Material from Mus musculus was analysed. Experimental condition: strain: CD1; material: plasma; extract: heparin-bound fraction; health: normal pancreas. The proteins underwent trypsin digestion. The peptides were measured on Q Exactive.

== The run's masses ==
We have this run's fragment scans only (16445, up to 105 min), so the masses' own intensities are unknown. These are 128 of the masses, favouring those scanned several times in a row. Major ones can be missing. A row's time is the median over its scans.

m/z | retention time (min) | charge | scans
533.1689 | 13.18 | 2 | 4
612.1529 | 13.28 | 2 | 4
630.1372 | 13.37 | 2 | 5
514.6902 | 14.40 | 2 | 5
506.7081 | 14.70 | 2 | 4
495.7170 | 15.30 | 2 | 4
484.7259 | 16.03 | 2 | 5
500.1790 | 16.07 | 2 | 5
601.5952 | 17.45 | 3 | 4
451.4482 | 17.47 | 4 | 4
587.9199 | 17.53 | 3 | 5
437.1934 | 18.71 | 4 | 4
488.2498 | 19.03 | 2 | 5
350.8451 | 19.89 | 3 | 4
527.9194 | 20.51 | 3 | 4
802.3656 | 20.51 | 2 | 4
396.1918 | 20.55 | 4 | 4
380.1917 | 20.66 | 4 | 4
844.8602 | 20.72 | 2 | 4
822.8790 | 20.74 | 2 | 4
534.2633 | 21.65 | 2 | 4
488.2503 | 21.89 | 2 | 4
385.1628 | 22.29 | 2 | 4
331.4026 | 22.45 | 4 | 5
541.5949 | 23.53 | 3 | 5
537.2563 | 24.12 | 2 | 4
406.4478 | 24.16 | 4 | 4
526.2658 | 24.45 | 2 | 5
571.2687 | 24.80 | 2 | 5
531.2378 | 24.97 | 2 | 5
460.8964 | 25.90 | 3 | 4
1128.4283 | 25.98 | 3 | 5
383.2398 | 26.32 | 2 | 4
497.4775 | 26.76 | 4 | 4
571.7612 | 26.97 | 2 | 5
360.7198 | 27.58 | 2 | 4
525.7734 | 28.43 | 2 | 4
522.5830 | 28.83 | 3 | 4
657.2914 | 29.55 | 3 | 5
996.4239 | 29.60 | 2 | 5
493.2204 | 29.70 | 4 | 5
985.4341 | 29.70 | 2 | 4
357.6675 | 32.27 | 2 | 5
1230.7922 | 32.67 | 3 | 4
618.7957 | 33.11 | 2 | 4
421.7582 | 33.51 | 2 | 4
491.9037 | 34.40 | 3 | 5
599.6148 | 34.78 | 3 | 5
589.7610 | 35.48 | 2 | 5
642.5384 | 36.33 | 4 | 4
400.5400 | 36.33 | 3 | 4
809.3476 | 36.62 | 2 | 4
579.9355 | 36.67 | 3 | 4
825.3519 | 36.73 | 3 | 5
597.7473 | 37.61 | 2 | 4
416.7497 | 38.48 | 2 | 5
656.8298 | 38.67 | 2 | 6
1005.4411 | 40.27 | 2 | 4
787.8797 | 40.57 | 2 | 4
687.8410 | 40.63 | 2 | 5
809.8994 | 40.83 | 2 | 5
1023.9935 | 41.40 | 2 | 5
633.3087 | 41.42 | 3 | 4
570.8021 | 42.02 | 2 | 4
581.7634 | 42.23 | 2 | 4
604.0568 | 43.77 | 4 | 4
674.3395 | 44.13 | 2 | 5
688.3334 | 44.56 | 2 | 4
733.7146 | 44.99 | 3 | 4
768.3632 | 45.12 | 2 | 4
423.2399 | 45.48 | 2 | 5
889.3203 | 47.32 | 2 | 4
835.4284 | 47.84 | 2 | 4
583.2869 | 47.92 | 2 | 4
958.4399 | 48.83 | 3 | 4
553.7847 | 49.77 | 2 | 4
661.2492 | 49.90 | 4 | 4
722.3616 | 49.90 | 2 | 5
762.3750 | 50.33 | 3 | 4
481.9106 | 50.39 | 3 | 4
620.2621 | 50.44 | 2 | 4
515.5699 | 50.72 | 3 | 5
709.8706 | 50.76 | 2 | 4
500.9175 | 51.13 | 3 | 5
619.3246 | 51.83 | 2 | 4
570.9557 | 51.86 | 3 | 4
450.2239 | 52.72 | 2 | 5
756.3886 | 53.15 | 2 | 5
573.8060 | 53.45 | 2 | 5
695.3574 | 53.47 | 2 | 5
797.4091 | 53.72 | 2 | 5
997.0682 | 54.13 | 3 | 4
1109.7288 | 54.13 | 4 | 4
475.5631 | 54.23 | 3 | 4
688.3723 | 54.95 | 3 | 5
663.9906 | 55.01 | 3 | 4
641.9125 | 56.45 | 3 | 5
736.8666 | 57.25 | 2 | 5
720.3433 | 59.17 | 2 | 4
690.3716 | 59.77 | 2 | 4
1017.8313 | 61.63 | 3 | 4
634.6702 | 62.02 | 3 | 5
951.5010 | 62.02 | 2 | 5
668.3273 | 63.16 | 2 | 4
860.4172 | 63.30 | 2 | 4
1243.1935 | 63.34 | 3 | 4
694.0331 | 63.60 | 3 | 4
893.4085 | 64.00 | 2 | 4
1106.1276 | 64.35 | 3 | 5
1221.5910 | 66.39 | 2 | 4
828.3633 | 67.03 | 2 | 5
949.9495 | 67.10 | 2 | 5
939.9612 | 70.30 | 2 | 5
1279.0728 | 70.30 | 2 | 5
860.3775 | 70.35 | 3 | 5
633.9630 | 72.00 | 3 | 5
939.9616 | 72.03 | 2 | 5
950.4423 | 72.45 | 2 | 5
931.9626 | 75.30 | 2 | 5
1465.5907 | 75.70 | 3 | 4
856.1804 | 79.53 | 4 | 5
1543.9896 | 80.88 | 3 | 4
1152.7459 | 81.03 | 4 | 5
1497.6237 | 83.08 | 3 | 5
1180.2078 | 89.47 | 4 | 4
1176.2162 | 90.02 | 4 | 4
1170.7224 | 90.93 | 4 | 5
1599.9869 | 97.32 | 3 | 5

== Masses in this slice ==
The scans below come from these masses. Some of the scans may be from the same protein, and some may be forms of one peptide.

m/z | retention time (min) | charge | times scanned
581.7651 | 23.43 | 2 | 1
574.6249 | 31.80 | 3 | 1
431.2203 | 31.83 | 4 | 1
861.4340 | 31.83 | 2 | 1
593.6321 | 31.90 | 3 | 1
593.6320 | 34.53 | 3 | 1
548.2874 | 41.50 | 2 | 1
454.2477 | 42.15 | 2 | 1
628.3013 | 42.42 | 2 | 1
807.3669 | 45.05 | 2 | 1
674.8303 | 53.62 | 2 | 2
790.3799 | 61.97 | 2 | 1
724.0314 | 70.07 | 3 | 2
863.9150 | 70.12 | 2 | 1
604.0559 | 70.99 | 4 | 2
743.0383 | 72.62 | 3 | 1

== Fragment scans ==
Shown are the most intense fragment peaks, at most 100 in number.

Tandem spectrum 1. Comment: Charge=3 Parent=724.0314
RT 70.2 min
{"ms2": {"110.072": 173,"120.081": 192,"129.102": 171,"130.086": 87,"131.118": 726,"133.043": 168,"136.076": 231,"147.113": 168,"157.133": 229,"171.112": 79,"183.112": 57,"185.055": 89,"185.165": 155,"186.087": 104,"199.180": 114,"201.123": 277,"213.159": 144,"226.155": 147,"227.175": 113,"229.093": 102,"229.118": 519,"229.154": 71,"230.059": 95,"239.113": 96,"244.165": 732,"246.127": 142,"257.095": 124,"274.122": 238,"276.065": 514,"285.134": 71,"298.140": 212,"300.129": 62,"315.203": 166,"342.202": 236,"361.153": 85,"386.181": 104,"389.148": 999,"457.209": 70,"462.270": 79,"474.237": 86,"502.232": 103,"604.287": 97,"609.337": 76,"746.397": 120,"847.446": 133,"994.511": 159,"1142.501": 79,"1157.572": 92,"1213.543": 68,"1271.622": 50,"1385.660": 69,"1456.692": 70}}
Marked peaks: 147.113: y1 +K, 244.165: y2 +P, 315.203: y3 +A, 462.270: y4 +F, 609.337: y5 +F, 746.397: y6 +H, 847.446: y7 +T, 994.511: y8 +F, 1157.572: y9 +Y, 1271.622: y10 +N, 1385.660: y11 +N, 1456.692: y12 +A, 274.122: b2 +LC[Carbamidomethyl], 389.148: b3 +D, 502.232: b4 +L, 129.102: y1-H2O, 130.086: y1-NH3, 226.155: y2-H2O, 246.127: a2, 361.153: a3, 474.237: a4, 171.112: int(VA), 185.165: int(LV-CO), 186.087: int(AN), 199.180: int(LL-CO), 201.123: int(DL-CO), 213.159: int(LV), 227.175: int(LL), 229.093: int(NN), 229.118: int(DL), 239.113: int(TH), 276.065: int(C[Carbamidomethyl]D), 285.134: int(HF), 300.129: int(ANN), 342.202: int(DLL), 386.181: int(FTH), 110.072: immonium H, 120.081: immonium F, 133.043: immonium C(cam), 136.076: immonium Y
ID: LC[Carbamidomethyl]DLLVANNYFTHFFAPK
P(correct): 0.99
Protein: Inter-alpha-trypsin inhibitor heavy chain H1 (Itih1, Q61702)

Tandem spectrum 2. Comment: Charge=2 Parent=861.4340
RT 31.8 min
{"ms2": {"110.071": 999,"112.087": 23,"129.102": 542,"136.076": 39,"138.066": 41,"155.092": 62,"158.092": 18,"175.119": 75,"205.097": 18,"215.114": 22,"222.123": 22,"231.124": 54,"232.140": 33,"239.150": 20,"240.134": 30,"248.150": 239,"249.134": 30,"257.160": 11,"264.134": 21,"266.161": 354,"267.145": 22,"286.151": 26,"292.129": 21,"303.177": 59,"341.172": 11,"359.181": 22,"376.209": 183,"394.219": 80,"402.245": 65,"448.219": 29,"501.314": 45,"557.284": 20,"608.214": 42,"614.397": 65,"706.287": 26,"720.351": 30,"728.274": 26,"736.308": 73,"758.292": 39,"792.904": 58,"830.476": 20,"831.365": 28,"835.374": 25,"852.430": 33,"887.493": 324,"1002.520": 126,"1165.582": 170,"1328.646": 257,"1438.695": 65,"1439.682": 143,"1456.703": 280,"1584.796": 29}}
Marked peaks: 175.119: y1 +R, 232.140: y2 +G, 303.177: y3 +A, 402.245: y4 +V, 501.314: y5 +V, 614.397: y6 +I, 830.476: y8 +SE, 887.493: y9 +G, 1002.520: y10 +D, 1165.582: y11 +Y, 1328.646: y12 +Y, 1456.703: y13 +Q, 1584.796: y14 +K, 792.904: y14++, 266.161: b2 +HK, 394.219: b3 +Q, 557.284: b4 +Y, 720.351: b5 +Y, 835.374: b6 +D, 158.092: y1-NH3, 215.114: y2-NH3, 286.151: y3-NH3, 1438.695: y13-H2O, 1439.682: y13-NH3, 248.150: b2-H2O, 249.134: b2-NH3, 376.209: b3-H2O, 852.430: prec-H2O++, 257.160: int(KQ), 264.134: int(QY-CO), 292.129: int(QY), 110.071: immonium H, 112.087: immonium R-NH3, 136.076: immonium Y
ID: HKQYYDGSEIVVAGR
P(correct): 0.99
Protein: Inter-alpha-trypsin inhibitor heavy chain H1 (Itih1, Q61702)

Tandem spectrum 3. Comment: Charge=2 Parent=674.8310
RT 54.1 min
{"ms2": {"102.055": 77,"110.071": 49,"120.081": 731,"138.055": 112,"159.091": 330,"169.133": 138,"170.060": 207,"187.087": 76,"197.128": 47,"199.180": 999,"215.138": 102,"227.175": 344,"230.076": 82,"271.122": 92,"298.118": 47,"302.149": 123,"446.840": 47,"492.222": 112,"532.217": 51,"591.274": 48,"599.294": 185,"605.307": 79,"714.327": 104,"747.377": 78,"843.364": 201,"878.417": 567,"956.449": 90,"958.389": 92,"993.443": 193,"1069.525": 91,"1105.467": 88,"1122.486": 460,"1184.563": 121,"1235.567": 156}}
Marked peaks: 591.274: y5, 747.377: y6 +R, 878.417: y7 +M, 993.443: y8 +D, 1122.486: y9 +E, 1235.567: y10 +L, 227.175: b2 +IL, 1069.525: b9, 1105.467: y9-NH3, 199.180: a2, 169.133: int(PV-CO), 197.128: int(PV), 230.076: int(DN), 532.217: int(EDMR), 102.055: immonium E, 120.081: immonium F
ID: ILEDMRPVDNF
P(correct): 0.99
Protein: Inter-alpha-trypsin inhibitor heavy chain H1 (Itih1, Q61702)

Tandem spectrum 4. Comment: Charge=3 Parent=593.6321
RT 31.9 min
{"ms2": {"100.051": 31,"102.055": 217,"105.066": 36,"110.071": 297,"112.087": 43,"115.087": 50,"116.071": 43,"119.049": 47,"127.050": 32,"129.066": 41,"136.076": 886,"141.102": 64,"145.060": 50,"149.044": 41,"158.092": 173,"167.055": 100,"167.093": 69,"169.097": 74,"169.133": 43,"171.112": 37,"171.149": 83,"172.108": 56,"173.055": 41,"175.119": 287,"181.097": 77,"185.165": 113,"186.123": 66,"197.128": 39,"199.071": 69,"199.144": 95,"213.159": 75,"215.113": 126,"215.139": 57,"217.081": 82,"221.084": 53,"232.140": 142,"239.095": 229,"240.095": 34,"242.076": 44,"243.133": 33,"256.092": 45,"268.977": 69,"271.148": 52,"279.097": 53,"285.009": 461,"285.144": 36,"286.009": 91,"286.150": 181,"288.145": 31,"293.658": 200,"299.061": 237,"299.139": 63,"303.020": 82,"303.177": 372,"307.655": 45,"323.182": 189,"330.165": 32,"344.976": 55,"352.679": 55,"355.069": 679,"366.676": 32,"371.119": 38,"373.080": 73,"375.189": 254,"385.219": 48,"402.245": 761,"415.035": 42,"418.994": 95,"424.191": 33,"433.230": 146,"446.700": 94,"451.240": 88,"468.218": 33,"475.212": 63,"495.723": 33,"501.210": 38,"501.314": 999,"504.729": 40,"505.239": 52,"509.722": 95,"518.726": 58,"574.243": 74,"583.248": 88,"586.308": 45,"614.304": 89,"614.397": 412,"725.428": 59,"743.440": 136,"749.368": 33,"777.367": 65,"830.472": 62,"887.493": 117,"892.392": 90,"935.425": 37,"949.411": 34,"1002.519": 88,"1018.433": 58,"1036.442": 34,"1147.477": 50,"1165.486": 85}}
Marked peaks: 175.119: y1 +R, 232.140: y2 +G, 303.177: y3 +A, 402.245: y4 +V, 501.314: y5 +V, 614.397: y6 +I, 743.440: y7 +E, 830.472: y8 +S, 887.493: y9 +G, 1002.519: y10 +D, 323.182: b2 +H[Carbamidomethyl]K, 451.240: b3 +Q, 614.304: b4 +Y, 307.655: b4++, 777.367: b5 +Y, 892.392: b6 +D, 446.700: b6++, 949.411: b7 +G, 475.212: b7++, 1036.442: b8 +S, 518.726: b8++, 1165.486: b9 +E, 583.248: b9++, 158.092: y1-NH3, 215.113: y2-NH3, 286.150: y3-NH3, 385.219: y4-NH3, 725.428: y7-H2O, 433.230: b3-H2O, 299.139: b4-NH3++, 1018.433: b8-H2O, 509.722: b8-H2O++, 1147.477: b9-H2O, 574.243: b9-H2O++, 167.093: a1, 586.308: a4, 749.368: a5, 127.050: int(GS-H2O), 129.066: int(AG), 145.060: int(GS), 171.112: int(VA), 171.149: int(VV-CO), 173.055: int(DG), 185.165: int(IV-CO), 199.071: int(SE-H2O), 199.144: int(VV), 213.159: int(IV), 215.139: int(EI-CO), 217.081: int(SE), 243.133: int(EI), 279.097: int(YD), 330.165: int(SEI), 102.055: immonium E, 110.071: immonium H, 112.087: immonium R-NH3, 136.076: immonium Y
ID: H[Carbamidomethyl]KQYYDGSEIVVAGR
P(correct): 0.40
Alternative assignments: [Carbamidomethyl]-HKQYYDGSEIVVAGR, probability 0.20; HK[Carbamidomethyl]QYYDGSEIVVAGR, probability 0.15; something else, probability 0.25
The doubt is over which residue is modified.
Protein: Inter-alpha-trypsin inhibitor heavy chain H1 (Itih1, Q61702), if the peptide is right

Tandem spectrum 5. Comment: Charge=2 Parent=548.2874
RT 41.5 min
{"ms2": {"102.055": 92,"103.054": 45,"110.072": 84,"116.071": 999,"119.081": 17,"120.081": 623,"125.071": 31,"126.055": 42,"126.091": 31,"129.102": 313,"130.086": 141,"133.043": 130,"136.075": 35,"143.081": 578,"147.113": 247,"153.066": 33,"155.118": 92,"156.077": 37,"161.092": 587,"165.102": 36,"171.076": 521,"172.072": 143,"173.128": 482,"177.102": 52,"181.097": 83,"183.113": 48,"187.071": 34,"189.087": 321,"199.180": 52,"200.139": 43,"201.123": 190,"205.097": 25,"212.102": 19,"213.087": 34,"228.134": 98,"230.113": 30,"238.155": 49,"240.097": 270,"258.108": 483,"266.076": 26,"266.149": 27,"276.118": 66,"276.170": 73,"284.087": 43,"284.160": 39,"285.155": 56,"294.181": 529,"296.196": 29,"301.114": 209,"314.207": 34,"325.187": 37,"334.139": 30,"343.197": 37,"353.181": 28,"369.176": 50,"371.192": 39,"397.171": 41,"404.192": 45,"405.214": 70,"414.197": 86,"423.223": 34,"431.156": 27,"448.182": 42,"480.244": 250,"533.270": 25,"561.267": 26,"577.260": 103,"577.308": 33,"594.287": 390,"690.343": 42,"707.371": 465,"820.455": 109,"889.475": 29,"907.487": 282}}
Marked peaks: 147.113: y1 +K, 294.181: y2 +F, 423.223: y3 +E, 480.244: y4 +G, 594.287: y5 +N, 707.371: y6 +L, 820.455: y7 +L, 907.487: y8 +S, 189.087: b2 +ST, 276.118: b3 +S, 129.102: y1-H2O, 130.086: y1-NH3, 276.170: y2-H2O, 405.214: y3-H2O, 577.260: y5-NH3, 690.343: y6-NH3, 889.475: y8-H2O, 171.076: b2-H2O, 258.108: b3-H2O, 371.192: b4-H2O, 161.092: a2, 172.072: int(NG), 173.128: int(SL-CO), 183.113: int(SL-H2O), 187.071: int(GE), 200.139: int(LN-CO), 201.123: int(SL), 228.134: int(LN), 285.155: int(LNG), 296.196: int(SLL-H2O), 301.114: int(NGE), 314.207: int(SLL), 334.139: int(GEF), 414.197: int(LNGE), 448.182: int(NGEF), 102.055: immonium E, 120.081: immonium F
ID: STSLLNGEFK
P(correct): 0.99
Protein: Inter-alpha-trypsin inhibitor heavy chain H1 (Itih1, Q61702)

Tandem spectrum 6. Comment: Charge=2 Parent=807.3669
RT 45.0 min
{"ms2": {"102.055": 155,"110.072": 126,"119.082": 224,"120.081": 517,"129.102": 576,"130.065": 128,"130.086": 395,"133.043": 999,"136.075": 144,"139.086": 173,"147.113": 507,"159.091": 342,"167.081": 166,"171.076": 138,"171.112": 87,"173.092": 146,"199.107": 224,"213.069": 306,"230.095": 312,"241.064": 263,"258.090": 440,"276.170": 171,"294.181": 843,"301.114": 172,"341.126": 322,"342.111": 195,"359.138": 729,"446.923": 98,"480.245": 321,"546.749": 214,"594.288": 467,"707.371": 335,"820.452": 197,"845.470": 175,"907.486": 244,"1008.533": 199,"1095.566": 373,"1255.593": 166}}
Compared with scan 5, the neutral mass is about 518.16 Da heavier. Shared peaks include scan 5's y1, y2, y4, y5, y6, y7 and y8.
Marked peaks: 147.113: y1 +K, 294.181: y2 +F, 480.245: y4 +GE, 594.288: y5 +N, 707.371: y6 +L, 820.452: y7 +L, 907.486: y8 +S, 1008.533: y9 +T, 1095.566: y10 +S, 1255.593: y11 +C[Carbamidomethyl], 258.090: b2 +C[Carbamidomethyl]P, 359.138: b3 +T, 129.102: y1-H2O, 130.086: y1-NH3, 276.170: y2-H2O, 341.126: b3-H2O, 133.043: a1, 230.095: a2, 171.112: int(PT-CO), 199.107: int(PT), 301.114: int(NGE), 102.055: immonium E, 120.081: immonium F
ID: C[Carbamidomethyl]PTC[Carbamidomethyl]STSLLNGEFK
P(correct): 0.99
Protein: Inter-alpha-trypsin inhibitor heavy chain H1 (Itih1, Q61702)

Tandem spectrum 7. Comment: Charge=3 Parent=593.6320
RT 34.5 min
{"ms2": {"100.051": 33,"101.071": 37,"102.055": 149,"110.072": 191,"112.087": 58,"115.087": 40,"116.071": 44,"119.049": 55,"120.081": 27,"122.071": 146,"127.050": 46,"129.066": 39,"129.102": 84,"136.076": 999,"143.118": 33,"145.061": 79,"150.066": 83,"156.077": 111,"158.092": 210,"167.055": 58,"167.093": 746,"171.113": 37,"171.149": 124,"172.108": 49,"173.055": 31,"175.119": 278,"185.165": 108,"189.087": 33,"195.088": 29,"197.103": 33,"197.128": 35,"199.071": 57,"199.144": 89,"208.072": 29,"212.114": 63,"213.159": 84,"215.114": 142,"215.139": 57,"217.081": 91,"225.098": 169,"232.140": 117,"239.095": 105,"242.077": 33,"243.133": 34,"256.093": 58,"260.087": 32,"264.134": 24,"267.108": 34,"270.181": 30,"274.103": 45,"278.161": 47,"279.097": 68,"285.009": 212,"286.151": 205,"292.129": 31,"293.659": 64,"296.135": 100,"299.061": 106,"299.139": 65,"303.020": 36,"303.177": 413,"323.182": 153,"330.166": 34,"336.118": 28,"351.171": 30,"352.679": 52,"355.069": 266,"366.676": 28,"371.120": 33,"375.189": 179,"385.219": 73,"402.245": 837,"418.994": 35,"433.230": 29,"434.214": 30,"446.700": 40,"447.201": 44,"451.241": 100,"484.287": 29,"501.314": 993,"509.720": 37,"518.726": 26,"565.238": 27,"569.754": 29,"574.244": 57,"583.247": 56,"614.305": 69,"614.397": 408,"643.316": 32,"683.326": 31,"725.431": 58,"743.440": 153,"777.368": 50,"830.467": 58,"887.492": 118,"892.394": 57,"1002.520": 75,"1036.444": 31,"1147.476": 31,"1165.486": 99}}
Against scan 2, the neutral mass is about 57.02 Da heavier. Shared peaks include that scan's y2, y3, y4, y5, y6, y8, y9 and y10. Shifted by that mass: that scan's b2 to 323.182, b3 to 451.241, b4 to 614.305, b5 to 777.368, b6 to 892.394.
Marked peaks: 175.119: y1 +R, 232.140: y2 +G, 303.177: y3 +A, 402.245: y4 +V, 501.314: y5 +V, 614.397: y6 +I, 743.440: y7 +E, 830.467: y8 +S, 887.492: y9 +G, 1002.520: y10 +D, 195.088: b1 +[Carbamidomethyl]-H, 323.182: b2 +K, 451.241: b3 +Q, 614.305: b4 +Y, 777.368: b5 +Y, 892.394: b6 +D, 446.700: b6++, 1036.444: b8 +GS, 518.726: b8++, 1165.486: b9 +E, 583.247: b9++, 158.092: y1-NH3, 215.114: y2-NH3, 286.151: y3-NH3, 385.219: y4-NH3, 484.287: y5-NH3, 725.431: y7-H2O, 433.230: b3-H2O, 434.214: b3-NH3, 299.139: b4-NH3++, 509.720: b8-H2O++, 1147.476: b9-H2O, 574.244: b9-H2O++, 167.093: a1, 127.050: int(GS-H2O), 129.066: int(AG), 143.118: int(VA-CO), 145.061: int(GS), 171.113: int(VA), 171.149: int(VV-CO), 173.055: int(DG), 185.165: int(IV-CO), 189.087: int(SE-CO), 199.071: int(SE-H2O), 199.144: int(VV), 213.159: int(IV), 215.139: int(EI-CO), 217.081: int(SE), 242.077: int(DGS-H2O), 243.133: int(EI), 256.093: int(GSE-H2O), 260.087: int(DGS), 264.134: int(QY-CO), 270.181: int(VVA), 274.103: int(GSE), 279.097: int(YD), 292.129: int(QY), 330.166: int(SEI), 336.118: int(YDG), 101.071: immonium Q, 102.055: immonium E, 110.072: immonium H, 112.087: immonium R-NH3, 136.076: immonium Y, 447.201: b6++ iso1
ID: [Carbamidomethyl]-HKQYYDGSEIVVAGR
P(correct): 0.60
Alternative assignments: H[Carbamidomethyl]KQYYDGSEIVVAGR, probability 0.30
The doubt is over which residue is modified.
Protein: Inter-alpha-trypsin inhibitor heavy chain H1 (Itih1, Q61702)

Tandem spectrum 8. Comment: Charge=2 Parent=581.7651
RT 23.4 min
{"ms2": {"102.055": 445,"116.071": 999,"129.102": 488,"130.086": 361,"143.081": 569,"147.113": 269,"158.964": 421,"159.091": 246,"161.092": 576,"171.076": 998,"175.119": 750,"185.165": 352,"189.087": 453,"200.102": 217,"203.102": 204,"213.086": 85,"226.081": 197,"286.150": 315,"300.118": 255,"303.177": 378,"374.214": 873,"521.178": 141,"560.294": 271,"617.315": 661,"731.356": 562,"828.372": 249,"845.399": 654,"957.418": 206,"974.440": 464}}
Marked peaks: 175.119: y1 +R, 303.177: y2 +Q, 374.214: y3 +A, 560.294: y4 +W, 617.315: y5 +G, 731.356: y6 +N, 845.399: y7 +N, 974.440: y8 +E, 189.087: b2 +ST, 286.150: y2-NH3, 828.372: y7-NH3, 957.418: y8-NH3, 171.076: b2-H2O, 300.118: b3-H2O, 161.092: a2, 200.102: int(AQ), 102.055: immonium E, 159.091: immonium W
ID: STENNGWAQR
P(correct): 0.99
Protein: Inter-alpha-trypsin inhibitor heavy chain H1 (Itih1, Q61702)

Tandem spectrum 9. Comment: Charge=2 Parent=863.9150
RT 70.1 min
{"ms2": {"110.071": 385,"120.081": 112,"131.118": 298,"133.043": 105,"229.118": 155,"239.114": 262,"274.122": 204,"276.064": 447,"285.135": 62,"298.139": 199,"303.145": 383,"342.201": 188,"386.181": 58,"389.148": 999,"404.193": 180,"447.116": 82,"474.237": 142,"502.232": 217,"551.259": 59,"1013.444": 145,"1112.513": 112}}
Against scan 1, the neutral mass is about 443.26 Da lighter. The peaks in common include scan 1's b2, b3 and b4. Shifted by that mass: scan 1's y6 to 303.145 (y2 here), y7 to 404.193 (y3 here), y8 to 551.259 (y4 here), y12 to 1013.444 (y8 here).
Marked peaks: 303.145: y2 +HF, 404.193: y3 +T, 551.259: y4 +F, 1013.444: y8, 1112.513: y9 +V, 274.122: b2 +LC[Carbamidomethyl], 389.148: b3 +D, 502.232: b4 +L, 285.135: y2-H2O, 386.181: y3-H2O, 474.237: a4, 229.118: int(DL), 239.114: int(TH), 276.064: int(C[Carbamidomethyl]D), 342.201: int(DLL), 110.071: immonium H, 120.081: immonium F, 133.043: immonium C(cam)
ID: LC[Carbamidomethyl]DLLVANNYFTHF
P(correct): 0.99
Protein: Inter-alpha-trypsin inhibitor heavy chain H1 (Itih1, Q61702)

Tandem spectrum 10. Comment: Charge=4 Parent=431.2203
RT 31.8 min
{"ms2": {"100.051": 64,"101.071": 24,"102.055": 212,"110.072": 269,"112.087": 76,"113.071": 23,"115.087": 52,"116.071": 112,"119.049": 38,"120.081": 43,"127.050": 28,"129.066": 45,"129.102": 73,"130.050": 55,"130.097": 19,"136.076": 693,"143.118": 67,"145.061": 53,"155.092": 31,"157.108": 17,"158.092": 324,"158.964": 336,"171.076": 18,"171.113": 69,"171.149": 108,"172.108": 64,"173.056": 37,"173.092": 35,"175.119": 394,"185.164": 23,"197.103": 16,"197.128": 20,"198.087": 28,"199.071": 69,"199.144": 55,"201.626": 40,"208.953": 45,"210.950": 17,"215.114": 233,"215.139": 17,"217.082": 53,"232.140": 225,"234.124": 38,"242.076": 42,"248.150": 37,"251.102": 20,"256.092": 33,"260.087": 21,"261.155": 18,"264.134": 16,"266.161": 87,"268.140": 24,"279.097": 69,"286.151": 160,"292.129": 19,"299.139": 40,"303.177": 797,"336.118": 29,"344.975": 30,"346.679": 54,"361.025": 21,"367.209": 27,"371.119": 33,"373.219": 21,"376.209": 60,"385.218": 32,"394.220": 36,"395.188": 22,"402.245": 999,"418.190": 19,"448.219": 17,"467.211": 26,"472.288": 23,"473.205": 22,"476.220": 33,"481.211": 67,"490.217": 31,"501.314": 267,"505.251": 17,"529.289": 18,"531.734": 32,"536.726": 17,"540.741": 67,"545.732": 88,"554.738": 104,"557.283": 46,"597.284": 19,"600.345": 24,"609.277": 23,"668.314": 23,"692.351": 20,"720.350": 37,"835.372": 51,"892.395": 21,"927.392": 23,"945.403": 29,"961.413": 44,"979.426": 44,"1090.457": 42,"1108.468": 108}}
The same neutral mass as scan 2, at another charge and at about the same time. Shared peaks include that scan's b4, b5, b6, y1, y2, y3, y4 and y5.
Marked peaks: 175.119: y1 +R, 232.140: y2 +G, 303.177: y3 +A, 402.245: y4 +V, 201.626: y4++, 501.314: y5 +V, 266.161: b2 +HK, 394.220: b3 +Q, 557.283: b4 +Y, 720.350: b5 +Y, 835.372: b6 +D, 418.190: b6++, 892.395: b7 +G, 979.426: b8 +S, 490.217: b8++, 1108.468: b9 +E, 554.738: b9++, 157.108: y1-H2O, 158.092: y1-NH3, 215.114: y2-NH3, 286.151: y3-NH3, 385.218: y4-NH3, 248.150: b2-H2O, 376.209: b3-H2O, 961.413: b8-H2O, 481.211: b8-H2O++, 1090.457: b9-H2O, 545.732: b9-H2O++, 529.289: a4, 692.351: a5, 127.050: int(GS-H2O), 129.066: int(AG), 143.118: int(VA-CO), 145.061: int(GS), 171.113: int(VA), 171.149: int(VV-CO), 173.056: int(DG), 199.071: int(SE-H2O), 199.144: int(VV), 217.082: int(SE), 242.076: int(DGS-H2O), 251.102: int(YD-CO), 260.087: int(DGS), 264.134: int(QY-CO), 279.097: int(YD), 292.129: int(QY), 336.118: int(YDG), 101.071: immonium Q, 102.055: immonium E, 110.072: immonium H, 112.087: immonium R-NH3, 136.076: immonium Y
ID: HKQYYDGSEIVVAGR
P(correct): 0.99
Protein: Inter-alpha-trypsin inhibitor heavy chain H1 (Itih1, Q61702)

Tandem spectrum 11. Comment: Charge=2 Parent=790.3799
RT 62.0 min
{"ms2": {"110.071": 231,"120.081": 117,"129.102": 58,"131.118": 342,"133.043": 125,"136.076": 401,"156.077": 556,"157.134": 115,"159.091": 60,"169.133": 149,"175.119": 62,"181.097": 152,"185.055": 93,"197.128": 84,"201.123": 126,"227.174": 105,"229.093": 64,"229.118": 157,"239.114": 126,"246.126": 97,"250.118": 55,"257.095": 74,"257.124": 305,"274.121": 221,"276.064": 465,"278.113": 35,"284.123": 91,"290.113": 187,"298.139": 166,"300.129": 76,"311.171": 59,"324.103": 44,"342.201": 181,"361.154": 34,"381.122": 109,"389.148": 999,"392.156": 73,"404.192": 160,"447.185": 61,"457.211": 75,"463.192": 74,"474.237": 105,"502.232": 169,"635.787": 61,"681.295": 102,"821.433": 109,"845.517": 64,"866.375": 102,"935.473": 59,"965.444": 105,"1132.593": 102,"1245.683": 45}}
Relative to scan 9, the neutral mass is about 147.07 Da lighter. The peaks in common include scan 9's b2, b3 and b4. Shifted by that mass: scan 9's y2 to 156.077 (y1 here), y3 to 257.124 (y2 here), y4 to 404.192 (y3 here), y8 to 866.375 (y7 here), y9 to 965.444 (y8 here).
Marked peaks: 156.077: y1 +H, 257.124: y2 +T, 404.192: y3 +F, 681.295: y5 +NY, 866.375: y7 +AN, 965.444: y8 +V, 274.121: b2 +LC[Carbamidomethyl], 389.148: b3 +D, 502.232: b4 +L, 239.114: y2-H2O, 246.126: a2, 361.154: a3, 474.237: a4, 201.123: int(DL-CO), 227.174: int(LL), 229.093: int(NN), 229.118: int(DL), 250.118: int(NY-CO), 276.064: int(C[Carbamidomethyl]D), 278.113: int(NY), 300.129: int(ANN), 342.201: int(DLL), 392.156: int(NNY), 463.192: int(ANNY), 110.071: immonium H, 120.081: immonium F, 133.043: immonium C(cam), 136.076: immonium Y
ID: LC[Carbamidomethyl]DLLVANNYFTH
P(correct): 0.99
Protein: Inter-alpha-trypsin inhibitor heavy chain H1 (Itih1, Q61702)

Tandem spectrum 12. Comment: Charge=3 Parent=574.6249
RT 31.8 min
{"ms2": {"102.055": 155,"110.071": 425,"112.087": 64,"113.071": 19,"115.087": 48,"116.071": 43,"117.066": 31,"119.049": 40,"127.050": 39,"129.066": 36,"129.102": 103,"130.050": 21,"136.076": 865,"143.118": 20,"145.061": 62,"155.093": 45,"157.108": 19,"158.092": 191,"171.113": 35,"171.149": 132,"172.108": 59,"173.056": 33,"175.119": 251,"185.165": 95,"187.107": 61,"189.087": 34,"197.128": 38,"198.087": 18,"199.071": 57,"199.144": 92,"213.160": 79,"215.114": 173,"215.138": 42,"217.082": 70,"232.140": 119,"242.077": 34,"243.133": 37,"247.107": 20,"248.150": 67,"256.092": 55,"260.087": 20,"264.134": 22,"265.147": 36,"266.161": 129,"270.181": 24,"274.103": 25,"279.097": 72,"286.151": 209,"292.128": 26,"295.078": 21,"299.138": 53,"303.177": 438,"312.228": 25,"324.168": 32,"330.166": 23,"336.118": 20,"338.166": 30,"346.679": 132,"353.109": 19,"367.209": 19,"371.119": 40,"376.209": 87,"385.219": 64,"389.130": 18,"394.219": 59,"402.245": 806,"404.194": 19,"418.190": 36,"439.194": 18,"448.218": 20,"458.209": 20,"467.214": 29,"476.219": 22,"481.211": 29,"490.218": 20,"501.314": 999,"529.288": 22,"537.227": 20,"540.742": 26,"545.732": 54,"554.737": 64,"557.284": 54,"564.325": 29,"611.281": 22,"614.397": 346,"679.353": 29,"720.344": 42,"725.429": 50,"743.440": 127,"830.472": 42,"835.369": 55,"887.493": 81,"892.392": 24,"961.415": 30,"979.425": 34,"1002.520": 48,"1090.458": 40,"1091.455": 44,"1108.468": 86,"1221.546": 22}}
Same neutral mass as scan 2, in a different charge state and at about the same time. The peaks in common include scan 2's y2, y3, y4, y5, y6, y8, y9 and y10.
Marked peaks: 175.119: y1 +R, 232.140: y2 +G, 303.177: y3 +A, 402.245: y4 +V, 501.314: y5 +V, 614.397: y6 +I, 743.440: y7 +E, 830.472: y8 +S, 887.493: y9 +G, 1002.520: y10 +D, 266.161: b2 +HK, 394.219: b3 +Q, 557.284: b4 +Y, 720.344: b5 +Y, 835.369: b6 +D, 418.190: b6++, 892.392: b7 +G, 979.425: b8 +S, 490.218: b8++, 1108.468: b9 +E, 554.737: b9++, 1221.546: b10 +I, 611.281: b10++, 157.108: y1-H2O, 158.092: y1-NH3, 215.114: y2-NH3, 286.151: y3-NH3, 385.219: y4-NH3, 725.429: y7-H2O, 248.150: b2-H2O, 376.209: b3-H2O, 961.415: b8-H2O, 481.211: b8-H2O++, 1090.458: b9-H2O, 545.732: b9-H2O++, 529.288: a4, 117.066: int(GS-CO), 127.050: int(GS-H2O), 129.066: int(AG), 143.118: int(VA-CO), 145.061: int(GS), 171.113: int(VA), 171.149: int(VV-CO), 173.056: int(DG), 185.165: int(IV-CO), 189.087: int(SE-CO), 199.071: int(SE-H2O), 199.144: int(VV), 213.160: int(IV), 215.138: int(EI-CO), 217.082: int(SE), 242.077: int(DGS-H2O), 243.133: int(EI), 256.092: int(GSE-H2O), 260.087: int(DGS), 264.134: int(QY-CO), 270.181: int(VVA), 274.103: int(GSE), 279.097: int(YD), 292.128: int(QY), 312.228: int(IVV), 330.166: int(SEI), 336.118: int(YDG), 389.130: int(DGSE), 102.055: immonium E, 110.071: immonium H, 112.087: immonium R-NH3, 136.076: immonium Y, 1091.455: b9-H2O iso1
ID: HKQYYDGSEIVVAGR
P(correct): 0.99
Protein: Inter-alpha-trypsin inhibitor heavy chain H1 (Itih1, Q61702)

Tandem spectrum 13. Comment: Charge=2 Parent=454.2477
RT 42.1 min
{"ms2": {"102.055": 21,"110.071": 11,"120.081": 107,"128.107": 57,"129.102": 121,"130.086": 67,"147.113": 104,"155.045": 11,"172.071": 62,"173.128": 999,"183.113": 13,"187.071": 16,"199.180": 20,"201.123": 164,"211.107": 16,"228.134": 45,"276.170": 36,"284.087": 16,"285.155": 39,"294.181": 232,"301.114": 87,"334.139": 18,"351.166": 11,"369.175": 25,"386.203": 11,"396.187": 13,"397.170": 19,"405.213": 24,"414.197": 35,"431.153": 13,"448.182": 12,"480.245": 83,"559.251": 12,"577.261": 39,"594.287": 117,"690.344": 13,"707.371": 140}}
Relative to scan 5, the neutral mass is about 188.08 Da lighter. The peaks in common include that scan's y1, y2, y4, y5 and y6.
Marked peaks: 147.113: y1 +K, 294.181: y2 +F, 480.245: y4 +GE, 594.287: y5 +N, 707.371: y6 +L, 201.123: b2 +SL, 129.102: y1-H2O, 130.086: y1-NH3, 276.170: y2-H2O, 405.213: y3-H2O, 577.261: y5-NH3, 690.344: y6-NH3, 183.113: b2-H2O, 173.128: a2, 172.071: int(NG), 187.071: int(GE), 228.134: int(LN), 285.155: int(LNG), 301.114: int(NGE), 334.139: int(GEF), 414.197: int(LNGE), 448.182: int(NGEF), 102.055: immonium E, 120.081: immonium F
ID: SLLNGEFK
P(correct): 0.99
Protein: Inter-alpha-trypsin inhibitor heavy chain H1 (Itih1, Q61702)

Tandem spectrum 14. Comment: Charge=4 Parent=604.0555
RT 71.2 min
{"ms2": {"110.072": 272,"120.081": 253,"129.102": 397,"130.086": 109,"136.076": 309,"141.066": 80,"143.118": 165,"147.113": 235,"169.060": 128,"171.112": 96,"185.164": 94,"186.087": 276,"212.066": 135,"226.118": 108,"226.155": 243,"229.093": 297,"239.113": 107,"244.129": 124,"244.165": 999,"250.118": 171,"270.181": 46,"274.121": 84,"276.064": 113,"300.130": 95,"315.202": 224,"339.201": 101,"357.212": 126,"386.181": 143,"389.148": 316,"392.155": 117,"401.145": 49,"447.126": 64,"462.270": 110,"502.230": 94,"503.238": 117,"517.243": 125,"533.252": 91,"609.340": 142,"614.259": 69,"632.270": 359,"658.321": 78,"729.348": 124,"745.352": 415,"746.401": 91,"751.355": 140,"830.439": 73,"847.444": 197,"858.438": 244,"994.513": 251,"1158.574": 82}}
Against scan 1, the neutral mass is about 243.12 Da heavier. The peaks in common include scan 1's y1, y2, y3, y4, y5, y6, y7 and y8. Moved by the same mass: scan 1's b2 to 517.243 (b4 here), b3 to 632.270 (b5 here), b4 to 745.352 (b6 here).
Marked peaks: 147.113: y1 +K, 244.165: y2 +P, 315.202: y3 +A, 462.270: y4 +F, 609.340: y5 +F, 746.401: y6 +H, 847.444: y7 +T, 994.513: y8 +F, 244.129: b2 +DK, 357.212: b3 +L, 517.243: b4 +C[Carbamidomethyl], 632.270: b5 +D, 745.352: b6 +L, 858.438: b7 +L, 129.102: y1-H2O, 130.086: y1-NH3, 226.155: y2-H2O, 226.118: b2-H2O, 339.201: b3-H2O, 250.118: b4-H2O++, 614.259: b5-H2O, 830.439: a7, 143.118: int(VA-CO), 171.112: int(VA), 186.087: int(AN), 229.093: int(NN), 239.113: int(TH), 274.121: int(LC[Carbamidomethyl]), 276.064: int(C[Carbamidomethyl]D), 300.130: int(ANN), 386.181: int(FTH), 389.148: int(LC[Carbamidomethyl]D), 392.155: int(NNY), 502.230: int(LC[Carbamidomethyl]DL), 503.238: int(HFFA), 533.252: int(FTHF), 110.072: immonium H, 120.081: immonium F, 136.076: immonium Y
ID: DKLC[Carbamidomethyl]DLLVANNYFTHFFAPK
P(correct): 0.99
Protein: Inter-alpha-trypsin inhibitor heavy chain H1 (Itih1, Q61702)

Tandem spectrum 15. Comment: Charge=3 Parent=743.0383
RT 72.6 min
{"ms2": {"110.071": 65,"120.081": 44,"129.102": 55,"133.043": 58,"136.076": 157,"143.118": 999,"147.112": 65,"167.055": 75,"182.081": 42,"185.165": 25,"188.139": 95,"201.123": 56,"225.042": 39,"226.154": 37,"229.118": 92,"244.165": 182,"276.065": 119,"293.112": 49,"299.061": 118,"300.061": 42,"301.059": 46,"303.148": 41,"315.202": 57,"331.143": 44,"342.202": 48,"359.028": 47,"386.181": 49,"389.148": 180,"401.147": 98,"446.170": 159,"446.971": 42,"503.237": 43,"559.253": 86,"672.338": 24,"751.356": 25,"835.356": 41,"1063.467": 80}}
Marked peaks: 147.112: y1 +K, 244.165: y2 +P, 315.202: y3 +A, 331.143: b2 +[Carbamidomethyl]-LC[Carbamidomethyl], 446.170: b3 +D, 559.253: b4 +L, 672.338: b5 +L, 129.102: y1-H2O, 226.154: y2-H2O, 143.118: a1, 303.148: a2, 201.123: int(DL-CO), 229.118: int(DL), 276.065: int(C[Carbamidomethyl]D), 342.202: int(DLL), 386.181: int(FTH), 389.148: int(C[Carbamidomethyl]DL), 503.237: int(HFFA), 110.071: immonium H, 120.081: immonium F, 133.043: immonium C(cam), 136.076: immonium Y
ID: [Carbamidomethyl]-LC[Carbamidomethyl]DLLVANNYFTHFFAPK
P(correct): 0.40
Alternative assignments: something else, probability 0.60
Protein: Inter-alpha-trypsin inhibitor heavy chain H1 (Itih1, Q61702), if the peptide is right

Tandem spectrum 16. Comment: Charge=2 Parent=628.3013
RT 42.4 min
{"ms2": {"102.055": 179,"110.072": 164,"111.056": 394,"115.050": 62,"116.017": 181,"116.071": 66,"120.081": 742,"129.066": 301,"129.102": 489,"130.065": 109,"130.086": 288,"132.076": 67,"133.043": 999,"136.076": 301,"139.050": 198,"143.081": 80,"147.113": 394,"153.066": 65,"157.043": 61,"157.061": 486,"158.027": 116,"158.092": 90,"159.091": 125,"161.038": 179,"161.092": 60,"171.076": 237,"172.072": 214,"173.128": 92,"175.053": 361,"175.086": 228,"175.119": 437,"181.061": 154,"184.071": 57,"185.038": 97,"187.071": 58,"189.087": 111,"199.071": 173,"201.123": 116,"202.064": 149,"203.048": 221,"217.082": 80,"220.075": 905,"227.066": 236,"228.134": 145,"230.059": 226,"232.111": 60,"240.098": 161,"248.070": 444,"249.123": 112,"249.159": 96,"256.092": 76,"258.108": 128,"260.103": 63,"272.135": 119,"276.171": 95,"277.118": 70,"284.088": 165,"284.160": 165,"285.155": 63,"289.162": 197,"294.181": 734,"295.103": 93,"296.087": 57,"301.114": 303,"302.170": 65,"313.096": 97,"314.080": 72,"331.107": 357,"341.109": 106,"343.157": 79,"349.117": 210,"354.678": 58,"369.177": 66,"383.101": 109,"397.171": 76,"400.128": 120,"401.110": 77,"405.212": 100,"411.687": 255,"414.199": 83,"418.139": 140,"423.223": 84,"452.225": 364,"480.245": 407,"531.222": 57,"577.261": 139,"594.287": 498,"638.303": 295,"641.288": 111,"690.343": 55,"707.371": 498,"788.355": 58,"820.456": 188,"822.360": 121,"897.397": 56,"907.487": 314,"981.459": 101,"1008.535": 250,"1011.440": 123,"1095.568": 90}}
Against scan 5, the neutral mass is about 160.03 Da heavier. Shared peaks include that scan's y1, y2, y3, y4, y5, y6, y7 and y8. Shifted by that mass: that scan's b2 to 349.117 (b3 here).
Marked peaks: 147.113: y1 +K, 294.181: y2 +F, 423.223: y3 +E, 480.245: y4 +G, 594.287: y5 +N, 707.371: y6 +L, 820.456: y7 +L, 907.487: y8 +S, 1008.535: y9 +T, 1095.568: y10 +S, 248.070: b2 +C[Carbamidomethyl]S, 349.117: b3 +T, 129.102: y1-H2O, 130.086: y1-NH3, 276.171: y2-H2O, 405.212: y3-H2O, 577.261: y5-NH3, 690.343: y6-NH3, 230.059: b2-H2O, 331.107: b3-H2O, 418.139: b4-H2O, 531.222: b5-H2O, 133.043: a1, 220.075: a2, 161.092: int(ST-CO), 171.076: int(ST-H2O), 172.072: int(NG), 173.128: int(SL-CO), 187.071: int(GE), 189.087: int(ST), 201.123: int(SL), 228.134: int(LN), 249.123: int(EF-CO), 277.118: int(EF), 284.160: int(TSL-H2O), 285.155: int(LNG), 301.114: int(NGE), 302.170: int(TSL), 414.199: int(LNGE), 102.055: immonium E, 120.081: immonium F
ID: C[Carbamidomethyl]STSLLNGEFK
P(correct): 0.99
Protein: Inter-alpha-trypsin inhibitor heavy chain H1 (Itih1, Q61702)

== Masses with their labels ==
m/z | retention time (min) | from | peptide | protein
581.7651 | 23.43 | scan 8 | STENNGWAQR | Itih1
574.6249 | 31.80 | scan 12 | HKQYYDGSEIVVAGR | Itih1
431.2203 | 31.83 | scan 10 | HKQYYDGSEIVVAGR | Itih1
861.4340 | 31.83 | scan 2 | HKQYYDGSEIVVAGR | Itih1
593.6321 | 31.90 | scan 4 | H[Carbamidomethyl]KQYYDGSEIVVAGR (only a guess) | Itih1, if the peptide is right
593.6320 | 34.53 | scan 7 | [Carbamidomethyl]-HKQYYDGSEIVVAGR (site uncertain) | Itih1
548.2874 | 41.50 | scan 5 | STSLLNGEFK | Itih1
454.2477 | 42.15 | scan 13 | SLLNGEFK | Itih1
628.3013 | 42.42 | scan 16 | C[Carbamidomethyl]STSLLNGEFK | Itih1
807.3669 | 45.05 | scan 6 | C[Carbamidomethyl]PTC[Carbamidomethyl]STSLLNGEFK | Itih1
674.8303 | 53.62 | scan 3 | ILEDMRPVDNF | Itih1
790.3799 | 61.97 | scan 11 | LC[Carbamidomethyl]DLLVANNYFTH | Itih1
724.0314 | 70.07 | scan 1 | LC[Carbamidomethyl]DLLVANNYFTHFFAPK | Itih1
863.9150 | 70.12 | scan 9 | LC[Carbamidomethyl]DLLVANNYFTHF | Itih1
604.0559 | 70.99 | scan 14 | DKLC[Carbamidomethyl]DLLVANNYFTHFFAPK | Itih1
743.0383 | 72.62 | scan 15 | [Carbamidomethyl]-LC[Carbamidomethyl]DLLVANNYFTHFFAPK (only a guess) | Itih1, if the peptide is right

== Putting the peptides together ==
- Scans 1, 2, 3, 5, 6, 7, 8, 9, 10, 11, 12, 13, 14 and 16: 11 peptides of Inter-alpha-trypsin inhibitor heavy chain H1 (Itih1, Q61702). These scans cover residues 241-254, 262-281, 315-325, 445-454 and 497-511 of its 907 residues. Scans 4 and 15 may belong here too.